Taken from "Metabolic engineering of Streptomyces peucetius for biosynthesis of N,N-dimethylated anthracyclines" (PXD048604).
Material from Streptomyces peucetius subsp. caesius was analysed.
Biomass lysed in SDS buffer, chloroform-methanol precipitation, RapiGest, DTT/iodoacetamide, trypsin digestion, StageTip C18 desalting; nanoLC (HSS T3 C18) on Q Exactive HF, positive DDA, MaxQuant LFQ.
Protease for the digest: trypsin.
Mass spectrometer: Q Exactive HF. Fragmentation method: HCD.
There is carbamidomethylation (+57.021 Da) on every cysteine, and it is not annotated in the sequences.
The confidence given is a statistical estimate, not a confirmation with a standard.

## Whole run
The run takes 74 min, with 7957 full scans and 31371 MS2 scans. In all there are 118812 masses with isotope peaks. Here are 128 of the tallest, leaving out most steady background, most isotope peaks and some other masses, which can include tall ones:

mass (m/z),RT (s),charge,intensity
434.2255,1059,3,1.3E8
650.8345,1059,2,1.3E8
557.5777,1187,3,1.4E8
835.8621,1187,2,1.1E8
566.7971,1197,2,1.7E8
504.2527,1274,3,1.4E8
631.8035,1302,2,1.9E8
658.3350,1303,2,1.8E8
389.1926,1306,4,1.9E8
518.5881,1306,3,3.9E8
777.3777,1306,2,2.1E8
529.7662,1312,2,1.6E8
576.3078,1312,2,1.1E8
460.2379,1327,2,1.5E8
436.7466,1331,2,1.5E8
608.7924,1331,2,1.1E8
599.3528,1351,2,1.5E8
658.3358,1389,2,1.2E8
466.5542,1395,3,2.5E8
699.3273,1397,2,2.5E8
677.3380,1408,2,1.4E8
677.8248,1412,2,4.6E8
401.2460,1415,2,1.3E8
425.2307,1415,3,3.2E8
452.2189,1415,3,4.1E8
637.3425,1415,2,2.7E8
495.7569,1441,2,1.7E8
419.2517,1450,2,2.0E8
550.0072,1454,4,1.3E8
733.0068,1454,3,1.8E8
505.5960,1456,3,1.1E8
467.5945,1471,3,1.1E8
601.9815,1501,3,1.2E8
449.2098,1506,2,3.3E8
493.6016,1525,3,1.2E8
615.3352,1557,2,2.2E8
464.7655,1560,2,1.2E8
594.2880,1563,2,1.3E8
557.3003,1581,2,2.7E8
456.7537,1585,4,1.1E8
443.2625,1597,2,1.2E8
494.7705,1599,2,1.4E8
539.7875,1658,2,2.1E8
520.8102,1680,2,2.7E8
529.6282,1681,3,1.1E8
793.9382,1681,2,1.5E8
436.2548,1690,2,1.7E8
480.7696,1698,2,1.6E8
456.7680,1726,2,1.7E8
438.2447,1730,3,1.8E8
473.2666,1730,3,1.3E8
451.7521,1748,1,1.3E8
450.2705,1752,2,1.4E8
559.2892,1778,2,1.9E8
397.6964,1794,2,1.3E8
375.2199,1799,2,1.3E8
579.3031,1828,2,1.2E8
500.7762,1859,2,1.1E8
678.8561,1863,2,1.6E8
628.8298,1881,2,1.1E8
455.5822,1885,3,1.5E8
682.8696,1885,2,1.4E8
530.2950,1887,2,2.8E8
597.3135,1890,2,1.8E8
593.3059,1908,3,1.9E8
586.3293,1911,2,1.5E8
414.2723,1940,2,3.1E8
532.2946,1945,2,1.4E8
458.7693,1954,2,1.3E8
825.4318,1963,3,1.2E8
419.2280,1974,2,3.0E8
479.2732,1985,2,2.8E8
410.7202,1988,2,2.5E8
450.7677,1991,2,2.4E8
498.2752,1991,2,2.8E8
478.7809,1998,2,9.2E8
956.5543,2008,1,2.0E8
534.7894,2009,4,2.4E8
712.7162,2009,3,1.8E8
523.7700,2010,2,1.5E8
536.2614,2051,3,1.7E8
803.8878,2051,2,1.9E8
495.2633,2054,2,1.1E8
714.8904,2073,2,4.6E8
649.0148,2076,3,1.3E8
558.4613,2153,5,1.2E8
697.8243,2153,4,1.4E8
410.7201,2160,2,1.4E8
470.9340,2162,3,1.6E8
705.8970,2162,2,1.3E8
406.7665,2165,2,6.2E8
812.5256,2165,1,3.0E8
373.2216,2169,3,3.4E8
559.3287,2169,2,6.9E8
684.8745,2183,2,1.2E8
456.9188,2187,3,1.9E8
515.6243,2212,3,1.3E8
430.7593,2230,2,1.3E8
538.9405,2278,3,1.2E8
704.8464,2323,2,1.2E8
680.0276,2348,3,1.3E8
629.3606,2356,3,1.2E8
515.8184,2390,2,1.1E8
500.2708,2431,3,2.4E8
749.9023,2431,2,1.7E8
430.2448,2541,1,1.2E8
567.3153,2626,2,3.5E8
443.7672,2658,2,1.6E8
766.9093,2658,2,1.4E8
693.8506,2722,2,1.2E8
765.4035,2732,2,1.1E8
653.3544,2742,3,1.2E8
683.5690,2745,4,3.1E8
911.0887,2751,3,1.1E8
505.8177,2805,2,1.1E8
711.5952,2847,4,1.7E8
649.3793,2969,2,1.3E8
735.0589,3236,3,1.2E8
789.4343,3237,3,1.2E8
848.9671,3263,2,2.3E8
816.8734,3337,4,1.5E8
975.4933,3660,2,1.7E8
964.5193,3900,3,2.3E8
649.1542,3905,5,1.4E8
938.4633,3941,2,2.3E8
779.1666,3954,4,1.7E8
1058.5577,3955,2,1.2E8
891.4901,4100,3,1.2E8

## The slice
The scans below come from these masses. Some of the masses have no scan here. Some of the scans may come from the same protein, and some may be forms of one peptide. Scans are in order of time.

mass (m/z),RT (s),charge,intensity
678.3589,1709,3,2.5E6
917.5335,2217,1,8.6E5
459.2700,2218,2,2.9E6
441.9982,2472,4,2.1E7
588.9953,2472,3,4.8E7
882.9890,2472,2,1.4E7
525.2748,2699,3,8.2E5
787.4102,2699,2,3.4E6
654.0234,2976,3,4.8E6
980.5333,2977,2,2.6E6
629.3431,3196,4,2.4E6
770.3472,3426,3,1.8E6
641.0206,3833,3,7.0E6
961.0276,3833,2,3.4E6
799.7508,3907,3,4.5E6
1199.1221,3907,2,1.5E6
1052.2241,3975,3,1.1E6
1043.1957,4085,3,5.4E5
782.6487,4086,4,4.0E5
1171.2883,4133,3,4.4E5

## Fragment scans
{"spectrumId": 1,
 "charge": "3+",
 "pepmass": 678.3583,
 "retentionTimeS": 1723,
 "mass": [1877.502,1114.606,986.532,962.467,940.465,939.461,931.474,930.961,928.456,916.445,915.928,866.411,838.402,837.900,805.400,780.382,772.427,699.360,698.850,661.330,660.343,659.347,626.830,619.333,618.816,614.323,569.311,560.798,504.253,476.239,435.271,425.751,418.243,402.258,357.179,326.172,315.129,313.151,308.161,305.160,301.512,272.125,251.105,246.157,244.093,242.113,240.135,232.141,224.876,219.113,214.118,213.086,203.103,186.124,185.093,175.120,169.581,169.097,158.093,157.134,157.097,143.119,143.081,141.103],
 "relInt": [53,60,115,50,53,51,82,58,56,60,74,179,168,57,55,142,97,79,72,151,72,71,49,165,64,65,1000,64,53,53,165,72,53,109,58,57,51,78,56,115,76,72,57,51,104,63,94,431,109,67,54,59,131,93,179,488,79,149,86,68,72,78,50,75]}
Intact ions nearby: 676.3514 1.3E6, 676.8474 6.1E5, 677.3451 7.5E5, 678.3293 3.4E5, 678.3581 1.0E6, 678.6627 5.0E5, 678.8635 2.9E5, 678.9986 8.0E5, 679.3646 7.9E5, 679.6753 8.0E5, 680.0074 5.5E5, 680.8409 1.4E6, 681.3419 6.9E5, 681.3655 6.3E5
Peptide call: not identified

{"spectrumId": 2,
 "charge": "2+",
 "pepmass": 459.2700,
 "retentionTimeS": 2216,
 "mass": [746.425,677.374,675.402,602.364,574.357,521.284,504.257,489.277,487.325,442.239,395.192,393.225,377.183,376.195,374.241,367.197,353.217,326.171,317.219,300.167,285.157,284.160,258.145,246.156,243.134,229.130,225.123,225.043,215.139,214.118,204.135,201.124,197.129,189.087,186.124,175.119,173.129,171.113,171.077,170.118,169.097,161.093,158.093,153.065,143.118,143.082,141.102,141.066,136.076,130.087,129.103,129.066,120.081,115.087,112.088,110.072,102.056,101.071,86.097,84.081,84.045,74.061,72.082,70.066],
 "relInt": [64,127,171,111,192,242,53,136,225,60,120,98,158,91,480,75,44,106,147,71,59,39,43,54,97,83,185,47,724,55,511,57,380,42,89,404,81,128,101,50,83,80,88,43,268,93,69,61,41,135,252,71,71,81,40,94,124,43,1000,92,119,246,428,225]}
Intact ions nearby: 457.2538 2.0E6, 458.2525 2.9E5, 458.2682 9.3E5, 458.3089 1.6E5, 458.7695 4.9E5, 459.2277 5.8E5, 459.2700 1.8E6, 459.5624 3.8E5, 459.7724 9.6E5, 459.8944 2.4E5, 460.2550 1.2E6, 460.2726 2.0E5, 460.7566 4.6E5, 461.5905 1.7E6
Peptide call: TIEGVTLGK, 95%
Fragment assignments: 72.082 = imm. V; 74.061 = a1+; 84.045 = imm. E-H2O; 84.081 = imm. K-NH3; 86.097 = imm. L/I; 102.056 = imm. E; 129.103 = y1-H2O+; 130.087 = y1-NH3+; 186.124 = y2-H2O+; 197.129 = b2-H2O+; 201.124 = y4-NH3++; 204.135 = y2+; 215.139 = b2+; 258.145 = int. GVT; 317.219 = y3+; 326.171 = b3-H2O+; 574.357 = y6+

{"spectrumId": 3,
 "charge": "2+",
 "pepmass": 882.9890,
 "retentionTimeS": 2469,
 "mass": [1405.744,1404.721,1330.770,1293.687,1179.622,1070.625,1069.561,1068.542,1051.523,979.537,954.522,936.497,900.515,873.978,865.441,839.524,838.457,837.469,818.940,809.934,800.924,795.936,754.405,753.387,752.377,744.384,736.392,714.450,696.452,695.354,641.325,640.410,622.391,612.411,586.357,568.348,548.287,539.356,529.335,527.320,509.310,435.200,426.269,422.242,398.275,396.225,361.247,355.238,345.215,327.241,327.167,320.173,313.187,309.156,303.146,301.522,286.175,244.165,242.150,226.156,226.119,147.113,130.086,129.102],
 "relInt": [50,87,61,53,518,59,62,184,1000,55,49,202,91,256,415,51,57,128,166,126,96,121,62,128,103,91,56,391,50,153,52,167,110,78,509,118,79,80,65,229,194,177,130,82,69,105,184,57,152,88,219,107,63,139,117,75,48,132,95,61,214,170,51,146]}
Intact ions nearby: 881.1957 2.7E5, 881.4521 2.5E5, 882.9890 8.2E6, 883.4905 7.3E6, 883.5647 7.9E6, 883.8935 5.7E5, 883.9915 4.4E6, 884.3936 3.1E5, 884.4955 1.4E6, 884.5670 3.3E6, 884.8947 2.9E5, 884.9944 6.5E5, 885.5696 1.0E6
Peptide call: YRDLFGIADKPQTIK, 99%
Fragment assignments: 129.102 = y1-H2O+; 130.086 = y1-NH3+; 147.113 = y1+; 226.119 = int. PQ; 226.156 = int. KP; 242.150 = int. GIA; 303.146 = b2-NH3+; 309.156 = int. PQT-H2O; 320.173 = b2+; 327.167 = int. PQT; 361.247 = y3+; 435.200 = b3+; 548.287 = b4+; 568.348 = y5-H2O+; 586.357 = y5+; 695.354 = b5+; 696.452 = y6-H2O+; 714.450 = y6+; 744.384 = b13-H2O++; 752.377 = b6+; 753.387 = b13++; 800.924 = b14-H2O++; 809.934 = b14++; 873.978 = prec-H2O++; 900.515 = y8+; 936.497 = b8+; 1051.523 = b9+; 1070.625 = y10+; 1179.622 = b10+; 1330.770 = y12+; 1404.721 = b12+

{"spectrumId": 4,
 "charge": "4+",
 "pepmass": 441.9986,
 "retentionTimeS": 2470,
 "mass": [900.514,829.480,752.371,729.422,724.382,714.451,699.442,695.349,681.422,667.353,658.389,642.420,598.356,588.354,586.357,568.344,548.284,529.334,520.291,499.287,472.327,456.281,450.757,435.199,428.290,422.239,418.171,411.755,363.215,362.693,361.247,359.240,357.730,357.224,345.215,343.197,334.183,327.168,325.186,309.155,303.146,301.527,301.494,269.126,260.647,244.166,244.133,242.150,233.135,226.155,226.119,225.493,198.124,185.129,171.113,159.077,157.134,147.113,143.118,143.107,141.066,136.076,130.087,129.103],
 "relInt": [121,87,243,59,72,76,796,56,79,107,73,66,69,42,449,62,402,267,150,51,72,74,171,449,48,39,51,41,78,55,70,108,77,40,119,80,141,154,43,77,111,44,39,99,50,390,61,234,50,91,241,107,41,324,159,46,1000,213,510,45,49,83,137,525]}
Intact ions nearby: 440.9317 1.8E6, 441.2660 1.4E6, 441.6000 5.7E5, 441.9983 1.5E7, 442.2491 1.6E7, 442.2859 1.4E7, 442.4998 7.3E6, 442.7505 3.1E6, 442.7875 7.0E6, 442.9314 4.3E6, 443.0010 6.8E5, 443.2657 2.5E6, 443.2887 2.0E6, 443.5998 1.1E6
The same neutral mass as scan 3, at another charge and at about the same time. Shared peaks include scan 3's b4+, b5+, b6+, y1+, y3+, y5+, y6+ and y8+.
Peptide call: YRDLFGIADKPQTIK, 99%
Fragment assignments: 129.103 = y1-H2O+; 130.087 = y1-NH3+; 136.076 = imm. Y; 147.113 = y1+; 303.146 = b2-NH3+; 309.155 = int. PQT-H2O; 325.186 = int. QTI-H2O; 327.168 = int. PQT; 343.197 = int. QTI; 357.730 = y6++; 361.247 = y3+; 418.171 = b3-NH3+; 435.199 = b3+; 450.757 = y8++; 520.291 = a4+; 548.284 = b4+; 568.344 = y5-H2O+; 586.357 = y5+; 667.353 = a5+; 695.349 = b5+; 714.451 = y6+; 724.382 = a6+; 752.371 = b6+; 829.480 = y7+; 900.514 = y8+
Probably mixed in: ALGIALTPK (2+, m/z 442.29): 185.129 = b2+; 242.150 = b3+; 244.166 = y2+; 345.215 = y3+; 529.334 = y5+; 642.420 = y6+; 699.442 = y7+

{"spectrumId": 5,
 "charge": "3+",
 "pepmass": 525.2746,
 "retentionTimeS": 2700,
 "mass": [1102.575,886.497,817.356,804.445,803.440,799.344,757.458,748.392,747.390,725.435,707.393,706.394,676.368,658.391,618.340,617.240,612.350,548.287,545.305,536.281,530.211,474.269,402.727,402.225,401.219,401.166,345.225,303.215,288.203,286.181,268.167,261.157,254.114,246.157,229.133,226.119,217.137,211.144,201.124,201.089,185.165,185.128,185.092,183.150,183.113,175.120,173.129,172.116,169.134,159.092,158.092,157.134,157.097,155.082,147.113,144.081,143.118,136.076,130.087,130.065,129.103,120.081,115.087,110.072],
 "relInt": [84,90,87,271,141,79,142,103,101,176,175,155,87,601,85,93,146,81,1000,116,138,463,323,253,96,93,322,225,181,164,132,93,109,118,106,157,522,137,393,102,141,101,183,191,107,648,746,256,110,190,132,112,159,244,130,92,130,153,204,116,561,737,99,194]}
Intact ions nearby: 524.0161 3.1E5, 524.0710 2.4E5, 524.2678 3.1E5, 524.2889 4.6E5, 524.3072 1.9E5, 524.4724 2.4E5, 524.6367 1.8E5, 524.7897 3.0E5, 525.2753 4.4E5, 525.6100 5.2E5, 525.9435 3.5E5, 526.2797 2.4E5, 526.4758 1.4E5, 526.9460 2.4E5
Peptide call: TVSPSSEEVLAEVAR, 99%
Fragment assignments: 158.092 = y1-NH3+; 173.129 = a2+; 175.120 = y1+; 183.113 = b2-H2O+; 201.124 = b2+; 229.133 = y2-NH3+; 246.157 = y2+; 345.225 = y3+; 401.166 = int. PSSE; 474.269 = y4+; 530.211 = int. PSSEE; 545.305 = y5+; 658.391 = y6+; 757.458 = y7+; 799.344 = b8-H2O+; 817.356 = b8+; 886.497 = y8+; 1102.575 = y10+

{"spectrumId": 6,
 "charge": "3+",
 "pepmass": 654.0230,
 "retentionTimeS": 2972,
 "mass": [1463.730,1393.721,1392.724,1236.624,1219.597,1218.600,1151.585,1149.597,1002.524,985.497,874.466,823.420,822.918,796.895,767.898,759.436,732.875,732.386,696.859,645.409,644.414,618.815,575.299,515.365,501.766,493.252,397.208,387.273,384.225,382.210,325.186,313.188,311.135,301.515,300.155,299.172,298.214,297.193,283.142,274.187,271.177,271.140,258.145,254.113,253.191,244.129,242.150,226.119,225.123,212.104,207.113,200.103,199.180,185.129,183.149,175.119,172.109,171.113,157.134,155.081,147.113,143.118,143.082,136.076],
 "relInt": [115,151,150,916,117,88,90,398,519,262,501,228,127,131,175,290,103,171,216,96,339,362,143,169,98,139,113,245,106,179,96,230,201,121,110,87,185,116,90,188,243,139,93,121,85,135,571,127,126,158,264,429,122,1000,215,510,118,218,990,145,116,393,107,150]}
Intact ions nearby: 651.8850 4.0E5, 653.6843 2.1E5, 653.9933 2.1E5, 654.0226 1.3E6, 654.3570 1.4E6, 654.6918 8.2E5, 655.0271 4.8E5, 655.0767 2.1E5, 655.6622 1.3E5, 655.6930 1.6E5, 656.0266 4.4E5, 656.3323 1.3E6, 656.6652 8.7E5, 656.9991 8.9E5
Peptide call: ALLQAAGVSFQDDEKLVR, 99%
Fragment assignments: 143.082 = int. AA; 157.134 = a2+; 172.109 = int. QA-CO; 175.119 = y1+; 185.129 = b2+; 200.103 = int. QA; 226.119 = int. GVS-H2O; 242.150 = int. LQ; 244.129 = int. GVS; 258.145 = int. EK; 271.140 = int. QAA; 274.187 = y2+; 298.214 = b3+; 299.172 = int. AAGV; 313.188 = int. LQA; 384.225 = int. LQAA; 387.273 = y3+; 493.252 = y8-NH3++; 501.766 = y8++; 515.365 = y4+; 575.299 = y9++; 618.815 = y10++; 644.414 = y5+; 696.859 = y12++; 732.386 = y13++; 759.436 = y6+; 767.898 = y14++; 822.918 = y15-H2O++; 823.420 = y15-NH3++; 874.466 = y7+; 985.497 = y8-NH3+; 1002.524 = y8+; 1149.597 = y9+; 1218.600 = y10-H2O+; 1219.597 = y10-NH3+; 1236.624 = y10+; 1392.724 = y12+; 1393.721 = y12+ isotope

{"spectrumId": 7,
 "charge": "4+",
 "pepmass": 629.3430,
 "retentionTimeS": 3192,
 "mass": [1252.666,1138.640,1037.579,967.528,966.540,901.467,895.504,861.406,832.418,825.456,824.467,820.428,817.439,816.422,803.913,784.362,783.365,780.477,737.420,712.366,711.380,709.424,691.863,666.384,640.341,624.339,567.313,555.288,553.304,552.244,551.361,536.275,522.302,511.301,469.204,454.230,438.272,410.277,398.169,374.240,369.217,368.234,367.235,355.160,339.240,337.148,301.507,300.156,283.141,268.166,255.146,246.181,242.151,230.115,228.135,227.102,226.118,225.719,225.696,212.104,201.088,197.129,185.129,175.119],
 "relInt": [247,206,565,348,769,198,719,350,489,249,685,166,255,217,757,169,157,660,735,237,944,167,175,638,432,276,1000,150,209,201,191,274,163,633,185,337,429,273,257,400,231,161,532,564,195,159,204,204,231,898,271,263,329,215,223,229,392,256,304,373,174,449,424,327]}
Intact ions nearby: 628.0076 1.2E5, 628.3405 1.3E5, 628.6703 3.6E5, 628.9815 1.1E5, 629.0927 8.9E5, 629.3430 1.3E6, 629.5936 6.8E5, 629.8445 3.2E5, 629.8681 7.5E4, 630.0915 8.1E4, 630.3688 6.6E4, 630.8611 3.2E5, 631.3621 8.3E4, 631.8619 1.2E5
Peptide call: no reliable match

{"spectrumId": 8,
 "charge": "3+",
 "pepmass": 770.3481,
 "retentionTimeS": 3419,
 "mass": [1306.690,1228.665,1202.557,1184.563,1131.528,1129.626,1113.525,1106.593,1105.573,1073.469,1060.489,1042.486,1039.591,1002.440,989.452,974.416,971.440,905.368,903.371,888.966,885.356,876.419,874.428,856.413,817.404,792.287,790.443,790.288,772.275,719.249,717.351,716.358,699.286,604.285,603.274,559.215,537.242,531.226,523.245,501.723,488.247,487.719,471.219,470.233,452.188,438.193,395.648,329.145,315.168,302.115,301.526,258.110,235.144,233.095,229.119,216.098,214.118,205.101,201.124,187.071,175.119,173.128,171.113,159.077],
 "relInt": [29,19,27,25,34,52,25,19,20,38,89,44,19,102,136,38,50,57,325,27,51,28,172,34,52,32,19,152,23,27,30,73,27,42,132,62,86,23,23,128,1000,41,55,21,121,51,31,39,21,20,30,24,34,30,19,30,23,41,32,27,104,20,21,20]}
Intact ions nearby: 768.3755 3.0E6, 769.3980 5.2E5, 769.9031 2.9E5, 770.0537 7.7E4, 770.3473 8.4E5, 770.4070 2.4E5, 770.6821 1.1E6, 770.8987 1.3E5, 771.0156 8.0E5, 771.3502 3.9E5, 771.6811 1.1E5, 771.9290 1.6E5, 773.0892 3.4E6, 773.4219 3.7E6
Peptide call: unassigned

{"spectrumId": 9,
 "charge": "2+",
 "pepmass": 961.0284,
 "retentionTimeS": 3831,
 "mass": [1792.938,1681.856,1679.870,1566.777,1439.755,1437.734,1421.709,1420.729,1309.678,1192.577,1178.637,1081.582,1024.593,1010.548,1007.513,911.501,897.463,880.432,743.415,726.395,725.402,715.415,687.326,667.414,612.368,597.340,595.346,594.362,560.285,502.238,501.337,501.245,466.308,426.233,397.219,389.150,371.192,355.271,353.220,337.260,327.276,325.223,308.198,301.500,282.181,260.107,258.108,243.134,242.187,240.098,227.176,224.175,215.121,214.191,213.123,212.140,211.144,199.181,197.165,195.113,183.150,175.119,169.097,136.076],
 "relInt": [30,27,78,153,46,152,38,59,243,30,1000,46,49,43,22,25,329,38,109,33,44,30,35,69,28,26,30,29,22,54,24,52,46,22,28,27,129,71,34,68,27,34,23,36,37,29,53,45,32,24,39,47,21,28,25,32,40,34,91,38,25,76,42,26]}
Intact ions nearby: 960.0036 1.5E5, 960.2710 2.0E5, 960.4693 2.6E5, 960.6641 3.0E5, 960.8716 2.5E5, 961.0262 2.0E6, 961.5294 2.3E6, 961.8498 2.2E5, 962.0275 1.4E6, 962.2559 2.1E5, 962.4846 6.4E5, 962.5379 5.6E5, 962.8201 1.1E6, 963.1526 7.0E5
Peptide call: KLLEQMPAIPLWYYR, 99%
Fragment assignments: 136.076 = imm. Y; 169.097 = int. PA; 175.119 = y1+; 183.150 = int. IP-CO; 199.181 = int. LL-CO; 211.144 = int. IP; 214.191 = a2+; 224.175 = b2-H2O+; 227.176 = int. LL; 240.098 = int. EQ-H2O; 242.187 = b2+; 243.134 = int. LE; 258.108 = int. EQ; 260.107 = int. QM; 282.181 = int. PAI; 327.276 = a3+; 337.260 = b3-H2O+; 355.271 = b3+; 371.192 = int. LEQ; 389.150 = int. EQM; 466.308 = b4-H2O+; 501.245 = y3+; 560.285 = int. PLWY; 594.362 = b5-H2O+; 595.346 = b5-NH3+; 612.368 = b5+; 687.326 = y4+; 715.415 = a6+; 725.402 = b6-H2O+; 726.395 = b6-NH3+; 743.415 = b6+; 880.432 = y6-NH3+; 897.463 = y6+; 911.501 = b8+; 1010.548 = y7+; 1024.593 = b9+; 1081.582 = y8+; 1178.637 = y9+; 1309.678 = y10+; 1437.734 = y11+; 1566.777 = y12+; 1679.870 = y13+; 1792.938 = y14+

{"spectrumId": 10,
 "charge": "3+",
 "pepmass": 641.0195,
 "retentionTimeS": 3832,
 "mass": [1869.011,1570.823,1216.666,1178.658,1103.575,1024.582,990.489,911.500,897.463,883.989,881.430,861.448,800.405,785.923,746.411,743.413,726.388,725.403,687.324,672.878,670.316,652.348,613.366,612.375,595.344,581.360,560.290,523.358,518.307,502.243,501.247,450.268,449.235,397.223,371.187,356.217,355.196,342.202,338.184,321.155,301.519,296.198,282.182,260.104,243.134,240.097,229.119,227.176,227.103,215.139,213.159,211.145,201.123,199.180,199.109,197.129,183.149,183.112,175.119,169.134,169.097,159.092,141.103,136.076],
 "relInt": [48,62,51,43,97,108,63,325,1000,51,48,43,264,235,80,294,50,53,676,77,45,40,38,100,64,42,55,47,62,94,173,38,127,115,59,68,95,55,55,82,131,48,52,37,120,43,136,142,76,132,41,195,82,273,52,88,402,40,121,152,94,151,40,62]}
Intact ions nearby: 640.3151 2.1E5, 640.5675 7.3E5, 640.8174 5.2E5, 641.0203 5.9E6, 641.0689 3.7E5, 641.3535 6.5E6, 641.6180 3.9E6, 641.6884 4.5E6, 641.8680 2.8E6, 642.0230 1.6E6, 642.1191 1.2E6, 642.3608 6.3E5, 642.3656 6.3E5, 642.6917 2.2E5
Same neutral mass as scan 9, at another charge and at about the same time. The peaks in common include that scan's b6+, b8+, b9+, y1+, y3+, y4+, y6+ and y9+.
Peptide call: KLLEQMPAIPLWYYR, 99%
Fragment assignments: 136.076 = imm. Y; 141.103 = int. PA-CO; 159.092 = imm. W; 169.097 = int. PA; 169.134 = b3-H2O++; 175.119 = y1+; 183.149 = int. IP-CO; 199.180 = int. LL-CO; 211.145 = int. IP; 215.139 = int. LE-CO; 227.176 = int. LL; 243.134 = int. LE; 282.182 = int. PAI; 321.155 = y2-NH3+; 338.184 = y2+; 356.217 = int. LLE; 397.223 = int. PLW; 449.235 = y6++; 501.247 = y3+; 560.290 = int. PLWY; 595.344 = b5-NH3+; 612.375 = b5+; 687.324 = y4+; 725.403 = b6-H2O+; 726.388 = b6-NH3+; 743.413 = b6+; 800.405 = y5+; 897.463 = y6+; 911.500 = b8+; 1024.582 = b9+; 1178.658 = y9+

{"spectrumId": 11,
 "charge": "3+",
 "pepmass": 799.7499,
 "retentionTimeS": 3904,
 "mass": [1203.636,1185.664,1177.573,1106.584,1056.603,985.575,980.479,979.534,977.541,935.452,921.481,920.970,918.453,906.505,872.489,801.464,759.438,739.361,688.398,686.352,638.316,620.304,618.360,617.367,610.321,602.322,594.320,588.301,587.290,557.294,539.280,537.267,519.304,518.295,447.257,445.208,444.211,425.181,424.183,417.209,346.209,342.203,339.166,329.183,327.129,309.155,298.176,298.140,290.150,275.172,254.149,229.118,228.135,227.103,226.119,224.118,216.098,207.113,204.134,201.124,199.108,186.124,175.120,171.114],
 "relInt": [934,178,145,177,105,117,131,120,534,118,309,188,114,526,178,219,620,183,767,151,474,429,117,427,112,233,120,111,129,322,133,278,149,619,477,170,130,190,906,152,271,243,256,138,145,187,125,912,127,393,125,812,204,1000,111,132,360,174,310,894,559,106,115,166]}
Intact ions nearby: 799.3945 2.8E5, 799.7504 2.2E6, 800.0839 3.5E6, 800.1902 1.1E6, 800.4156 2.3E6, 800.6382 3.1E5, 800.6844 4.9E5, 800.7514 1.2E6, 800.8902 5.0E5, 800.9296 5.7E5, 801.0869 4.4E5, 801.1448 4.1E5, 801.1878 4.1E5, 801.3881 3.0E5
Peptide call: DLINTPPNDLTPEAFAAVATAAGK, 99%
Fragment assignments: 171.114 = int. AV; 186.124 = y2-H2O+; 199.108 = int. TP; 201.124 = a2+; 204.134 = y2+; 216.098 = int. NT; 227.103 = int. PE; 228.135 = int. IN; 229.118 = b2+; 275.172 = y3+; 290.150 = int. AFA; 298.140 = int. PEA; 309.155 = int. PPN; 327.129 = int. PND; 329.183 = y4-NH3+; 342.203 = b3+; 346.209 = y4+; 424.183 = int. PPND; 444.211 = int. NDLT; 445.208 = int. PEAF; 447.257 = y5+; 518.295 = y6+; 537.267 = int. PPNDL; 539.280 = b5-H2O+; 557.294 = b5+; 602.322 = y13++; 617.367 = y7+; 638.316 = int. PPNDLT; 688.398 = y8+; 759.438 = y9+; 906.505 = y10+; 920.970 = y19++; 977.541 = y11+; 980.479 = b9+; 1106.584 = y12+; 1177.573 = b11-NH3+; 1203.636 = y13+

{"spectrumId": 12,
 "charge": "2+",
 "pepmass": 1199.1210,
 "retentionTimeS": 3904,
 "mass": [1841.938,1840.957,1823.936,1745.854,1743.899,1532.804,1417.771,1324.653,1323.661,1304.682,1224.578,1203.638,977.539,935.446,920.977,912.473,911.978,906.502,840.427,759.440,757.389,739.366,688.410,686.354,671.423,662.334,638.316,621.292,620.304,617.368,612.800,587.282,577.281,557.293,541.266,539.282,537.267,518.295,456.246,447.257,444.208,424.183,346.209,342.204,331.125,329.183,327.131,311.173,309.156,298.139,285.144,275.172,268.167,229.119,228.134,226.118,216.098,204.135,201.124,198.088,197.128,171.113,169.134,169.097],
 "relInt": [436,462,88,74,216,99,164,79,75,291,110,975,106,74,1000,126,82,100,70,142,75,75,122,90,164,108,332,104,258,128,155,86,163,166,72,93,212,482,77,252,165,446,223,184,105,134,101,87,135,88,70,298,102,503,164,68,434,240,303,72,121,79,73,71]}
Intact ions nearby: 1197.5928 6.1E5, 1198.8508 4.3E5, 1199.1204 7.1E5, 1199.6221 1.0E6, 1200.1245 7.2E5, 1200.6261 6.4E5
The same neutral mass as scan 11, in a different charge state and at about the same time. The peaks in common include scan 11's y5+, y6+, y7+, y9+, y10+, y11+, y13+ and y19++.
Peptide call: DLINTPPNDLTPEAFAAVATAAGK, 99%
Fragment assignments: 171.113 = int. AV; 198.088 = int. NT-H2O; 201.124 = a2+; 204.135 = y2+; 216.098 = int. NT; 228.134 = int. IN; 229.119 = b2+; 275.172 = y3+; 298.139 = int. PEA; 309.156 = int. PPN; 327.131 = int. PND; 329.183 = y4-NH3+; 342.204 = b3+; 346.209 = y4+; 424.183 = int. PPND; 444.208 = int. NDLT; 447.257 = y5+; 456.246 = b4+; 518.295 = y6+; 537.267 = int. PPNDL; 539.282 = b5-H2O+; 541.266 = int. PNDLT; 557.293 = b5+; 587.282 = int. PEAFAA; 617.368 = y7+; 638.316 = int. PPNDLT; 759.440 = y9+; 906.502 = y10+; 911.978 = y19-H2O++; 912.473 = y19-NH3++; 920.977 = y19++; 977.539 = y11+; 1203.638 = y13+; 1304.682 = y14+; 1417.771 = y15+; 1532.804 = y16+; 1743.899 = y18+; 1823.936 = y19-NH3+; 1840.957 = y19+

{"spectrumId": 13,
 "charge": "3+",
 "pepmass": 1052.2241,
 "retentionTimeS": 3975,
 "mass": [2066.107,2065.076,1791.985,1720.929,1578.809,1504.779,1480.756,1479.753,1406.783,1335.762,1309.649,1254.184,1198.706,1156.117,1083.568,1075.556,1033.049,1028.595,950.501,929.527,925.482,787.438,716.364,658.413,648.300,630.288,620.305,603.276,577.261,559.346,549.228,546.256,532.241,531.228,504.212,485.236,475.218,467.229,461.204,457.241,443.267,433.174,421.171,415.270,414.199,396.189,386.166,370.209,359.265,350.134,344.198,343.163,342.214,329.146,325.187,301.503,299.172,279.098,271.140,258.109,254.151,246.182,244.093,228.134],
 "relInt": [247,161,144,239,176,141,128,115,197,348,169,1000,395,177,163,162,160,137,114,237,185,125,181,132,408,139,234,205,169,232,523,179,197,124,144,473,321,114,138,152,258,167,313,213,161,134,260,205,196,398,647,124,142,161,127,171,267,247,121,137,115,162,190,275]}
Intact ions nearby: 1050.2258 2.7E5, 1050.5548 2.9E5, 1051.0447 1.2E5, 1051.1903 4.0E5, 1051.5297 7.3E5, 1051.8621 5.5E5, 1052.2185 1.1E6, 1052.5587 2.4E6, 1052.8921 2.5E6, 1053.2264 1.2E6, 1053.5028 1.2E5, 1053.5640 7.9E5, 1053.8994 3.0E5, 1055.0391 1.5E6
Peptide call: AAYDAGVPVFVGTDAGGSLAHGLVAAEVAELVK, 99%
Fragment assignments: 228.134 = int. AGV; 244.093 = int. DAG; 246.182 = y2+; 254.151 = int. GVP; 325.187 = int. AGVP; 343.163 = int. DAGV; 344.198 = int. PVF; 350.134 = int. AYD; 359.265 = y3+; 421.171 = b4+; 443.267 = int. VPVF; 531.228 = b6-H2O+; 549.228 = b6+; 559.346 = y5+; 620.305 = a7+; 630.288 = b7-H2O+; 648.300 = b7+; 658.413 = y6+; 929.527 = y9+; 950.501 = y30+++; 1028.595 = y10+; 1033.049 = y22++; 1156.117 = y24++; 1198.706 = y12+; 1254.184 = y26++; 1335.762 = y13+; 1406.783 = y14+; 1504.779 = b32++; 1720.929 = y18+; 1791.985 = y19+; 2065.076 = y22+

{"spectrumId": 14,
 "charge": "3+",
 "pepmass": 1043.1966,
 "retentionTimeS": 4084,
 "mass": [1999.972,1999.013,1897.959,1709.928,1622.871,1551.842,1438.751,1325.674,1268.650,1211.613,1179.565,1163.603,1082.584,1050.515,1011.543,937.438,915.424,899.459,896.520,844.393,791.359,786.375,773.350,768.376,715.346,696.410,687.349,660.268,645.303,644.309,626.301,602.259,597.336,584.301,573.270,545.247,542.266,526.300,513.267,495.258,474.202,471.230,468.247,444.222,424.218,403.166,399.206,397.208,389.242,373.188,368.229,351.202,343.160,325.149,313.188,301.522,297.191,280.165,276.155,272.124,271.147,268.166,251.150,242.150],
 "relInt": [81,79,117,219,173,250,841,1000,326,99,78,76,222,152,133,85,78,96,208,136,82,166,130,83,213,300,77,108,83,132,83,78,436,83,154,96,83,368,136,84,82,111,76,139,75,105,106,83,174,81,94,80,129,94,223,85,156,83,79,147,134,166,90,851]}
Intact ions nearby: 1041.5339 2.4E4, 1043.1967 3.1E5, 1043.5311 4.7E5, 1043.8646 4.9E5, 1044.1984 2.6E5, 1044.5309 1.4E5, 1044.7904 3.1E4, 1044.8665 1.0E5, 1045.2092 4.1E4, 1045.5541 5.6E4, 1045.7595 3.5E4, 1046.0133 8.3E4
Peptide call: GLAMAEAAAITETGMSAILGGEADTVVAHLEK, 99%
Fragment assignments: 242.150 = b3+; 251.150 = int. HL; 272.124 = int. AEA; 276.155 = y2+; 343.160 = int. AEAA; 373.188 = b4+; 389.242 = y3+; 403.166 = int. AMAE; 444.222 = b5+; 526.300 = y4+; 573.270 = b6+; 597.336 = y5+; 626.301 = b7-H2O+; 644.309 = b7+; 687.349 = a8+; 696.410 = y6+; 715.346 = b8+; 768.376 = b9-H2O+; 786.375 = b9+; 896.520 = y8+; 899.459 = b10+; 1011.543 = y9+; 1082.584 = y10+; 1211.613 = y11+; 1268.650 = y12+; 1325.674 = y13+; 1438.751 = y14+; 1551.842 = y15+; 1622.871 = y16+; 1709.928 = y17+; 1897.959 = y19+; 1999.013 = y20+

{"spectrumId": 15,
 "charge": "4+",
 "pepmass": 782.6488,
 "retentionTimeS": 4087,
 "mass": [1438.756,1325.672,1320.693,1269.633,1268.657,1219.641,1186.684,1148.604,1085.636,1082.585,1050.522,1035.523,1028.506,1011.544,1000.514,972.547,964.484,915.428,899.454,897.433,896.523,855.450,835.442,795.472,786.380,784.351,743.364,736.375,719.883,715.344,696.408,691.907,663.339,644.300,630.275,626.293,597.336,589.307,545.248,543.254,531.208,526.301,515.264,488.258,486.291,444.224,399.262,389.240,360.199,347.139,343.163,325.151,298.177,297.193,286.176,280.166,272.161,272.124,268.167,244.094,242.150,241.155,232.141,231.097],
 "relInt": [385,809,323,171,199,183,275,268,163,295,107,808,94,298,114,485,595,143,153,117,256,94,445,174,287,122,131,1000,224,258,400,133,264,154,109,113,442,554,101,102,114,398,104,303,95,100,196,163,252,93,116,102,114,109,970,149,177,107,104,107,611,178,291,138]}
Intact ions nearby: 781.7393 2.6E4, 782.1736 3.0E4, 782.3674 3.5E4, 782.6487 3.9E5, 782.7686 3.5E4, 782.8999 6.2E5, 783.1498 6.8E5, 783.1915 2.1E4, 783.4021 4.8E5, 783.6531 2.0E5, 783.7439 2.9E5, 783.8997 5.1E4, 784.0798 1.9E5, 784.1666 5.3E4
The same neutral mass as scan 14, in a different charge state and at about the same time. The peaks in common include scan 14's y5+, y6+, y8+, y9+, y10+, y12+, y13+ and y14+.
Peptide call: GLAMAEAAAITETGMSAILGGEADTVVAHLEK, 99%
Fragment assignments: 242.150 = b3+; 244.094 = int. GGE; 268.167 = int. AIT-H2O; 272.124 = int. AEA; 272.161 = int. SAI; 286.176 = int. AIT; 343.163 = int. AEAA; 347.139 = int. GMSA; 389.240 = y3+; 444.224 = b5+; 526.301 = y4+; 597.336 = y5+; 626.293 = b7-H2O+; 644.300 = b7+; 663.339 = y13++; 696.408 = y6+; 715.344 = b8+; 719.883 = y14++; 786.380 = b9+; 795.472 = y7+; 855.450 = y17++; 896.523 = y8+; 899.454 = b10+; 1000.514 = b11+; 1011.544 = y9+; 1082.585 = y10+; 1268.657 = y12+; 1325.672 = y13+; 1438.756 = y14+

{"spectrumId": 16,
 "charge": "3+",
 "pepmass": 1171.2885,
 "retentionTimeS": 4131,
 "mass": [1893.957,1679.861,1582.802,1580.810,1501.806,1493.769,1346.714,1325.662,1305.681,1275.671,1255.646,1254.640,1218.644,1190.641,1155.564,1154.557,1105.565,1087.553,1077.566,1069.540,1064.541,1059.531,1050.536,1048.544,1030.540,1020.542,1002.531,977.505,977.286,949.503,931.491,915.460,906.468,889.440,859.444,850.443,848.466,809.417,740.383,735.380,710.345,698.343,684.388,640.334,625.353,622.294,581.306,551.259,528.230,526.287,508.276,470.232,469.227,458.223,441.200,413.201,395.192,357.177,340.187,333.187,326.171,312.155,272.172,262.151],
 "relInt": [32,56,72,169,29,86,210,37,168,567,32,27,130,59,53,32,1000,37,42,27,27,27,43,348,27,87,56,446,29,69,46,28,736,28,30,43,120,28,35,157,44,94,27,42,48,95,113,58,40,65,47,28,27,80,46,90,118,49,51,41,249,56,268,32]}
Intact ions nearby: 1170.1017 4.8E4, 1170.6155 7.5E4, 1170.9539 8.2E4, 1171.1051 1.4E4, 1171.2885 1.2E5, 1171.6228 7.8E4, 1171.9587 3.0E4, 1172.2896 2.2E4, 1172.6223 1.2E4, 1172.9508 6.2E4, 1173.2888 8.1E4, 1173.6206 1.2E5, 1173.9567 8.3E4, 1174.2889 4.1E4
Peptide call: GDGHLAALLTAGLDPVESLVSFAGIGAAPVETFASR as its M+2 isotope, 99%
Fragment assignments: 262.151 = y2+; 312.155 = int. DPV; 326.171 = int. LDP; 333.187 = y3+; 357.177 = int. AGLD; 413.201 = int. PVES; 441.200 = int. DPVE; 526.287 = int. PVESL; 551.259 = b6+; 581.306 = y5+; 622.294 = b7+; 625.353 = int. PVESLV; 710.345 = y6+; 735.380 = b8+; 809.417 = y7+; 848.466 = b9+; 850.443 = b18-H2O++; 859.444 = b18++; 889.440 = y8-NH3+; 906.468 = y8+; 931.491 = b10-H2O+; 949.503 = b10+; 977.505 = y9+; 1002.531 = b11-H2O+; 1020.542 = b11+; 1030.540 = y10-H2O+; 1048.544 = y10+; 1077.566 = b12+; 1087.553 = y11-H2O+; 1105.565 = y11+; 1190.641 = b13+; 1218.644 = y12+; 1275.671 = y13+; 1305.681 = b14+; 1346.714 = y14+; 1493.769 = y15+; 1501.806 = b16+; 1580.810 = y16+; 1679.861 = y17+

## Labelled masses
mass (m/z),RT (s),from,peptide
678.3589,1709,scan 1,unassigned
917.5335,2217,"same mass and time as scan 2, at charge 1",TIEGVTLGK
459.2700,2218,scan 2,TIEGVTLGK
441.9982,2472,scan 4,YRDLFGIADKPQTIK
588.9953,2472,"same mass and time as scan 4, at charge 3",YRDLFGIADKPQTIK
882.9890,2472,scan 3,YRDLFGIADKPQTIK
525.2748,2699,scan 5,TVSPSSEEVLAEVAR
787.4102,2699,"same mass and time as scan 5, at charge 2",TVSPSSEEVLAEVAR
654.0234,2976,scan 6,ALLQAAGVSFQDDEKLVR
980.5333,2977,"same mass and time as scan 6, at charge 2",ALLQAAGVSFQDDEKLVR
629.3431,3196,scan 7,unassigned
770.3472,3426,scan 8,unassigned
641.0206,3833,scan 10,KLLEQMPAIPLWYYR
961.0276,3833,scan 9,KLLEQMPAIPLWYYR
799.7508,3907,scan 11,DLINTPPNDLTPEAFAAVATAAGK
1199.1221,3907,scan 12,DLINTPPNDLTPEAFAAVATAAGK
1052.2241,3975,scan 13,AAYDAGVPVFVGTDAGGSLAHGLVAAEVAELVK
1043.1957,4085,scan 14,GLAMAEAAAITETGMSAILGGEADTVVAHLEK
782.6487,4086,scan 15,GLAMAEAAAITETGMSAILGGEADTVVAHLEK
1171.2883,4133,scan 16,GDGHLAALLTAGLDPVESLVSFAGIGAAPVETFASR as its M+2 isotope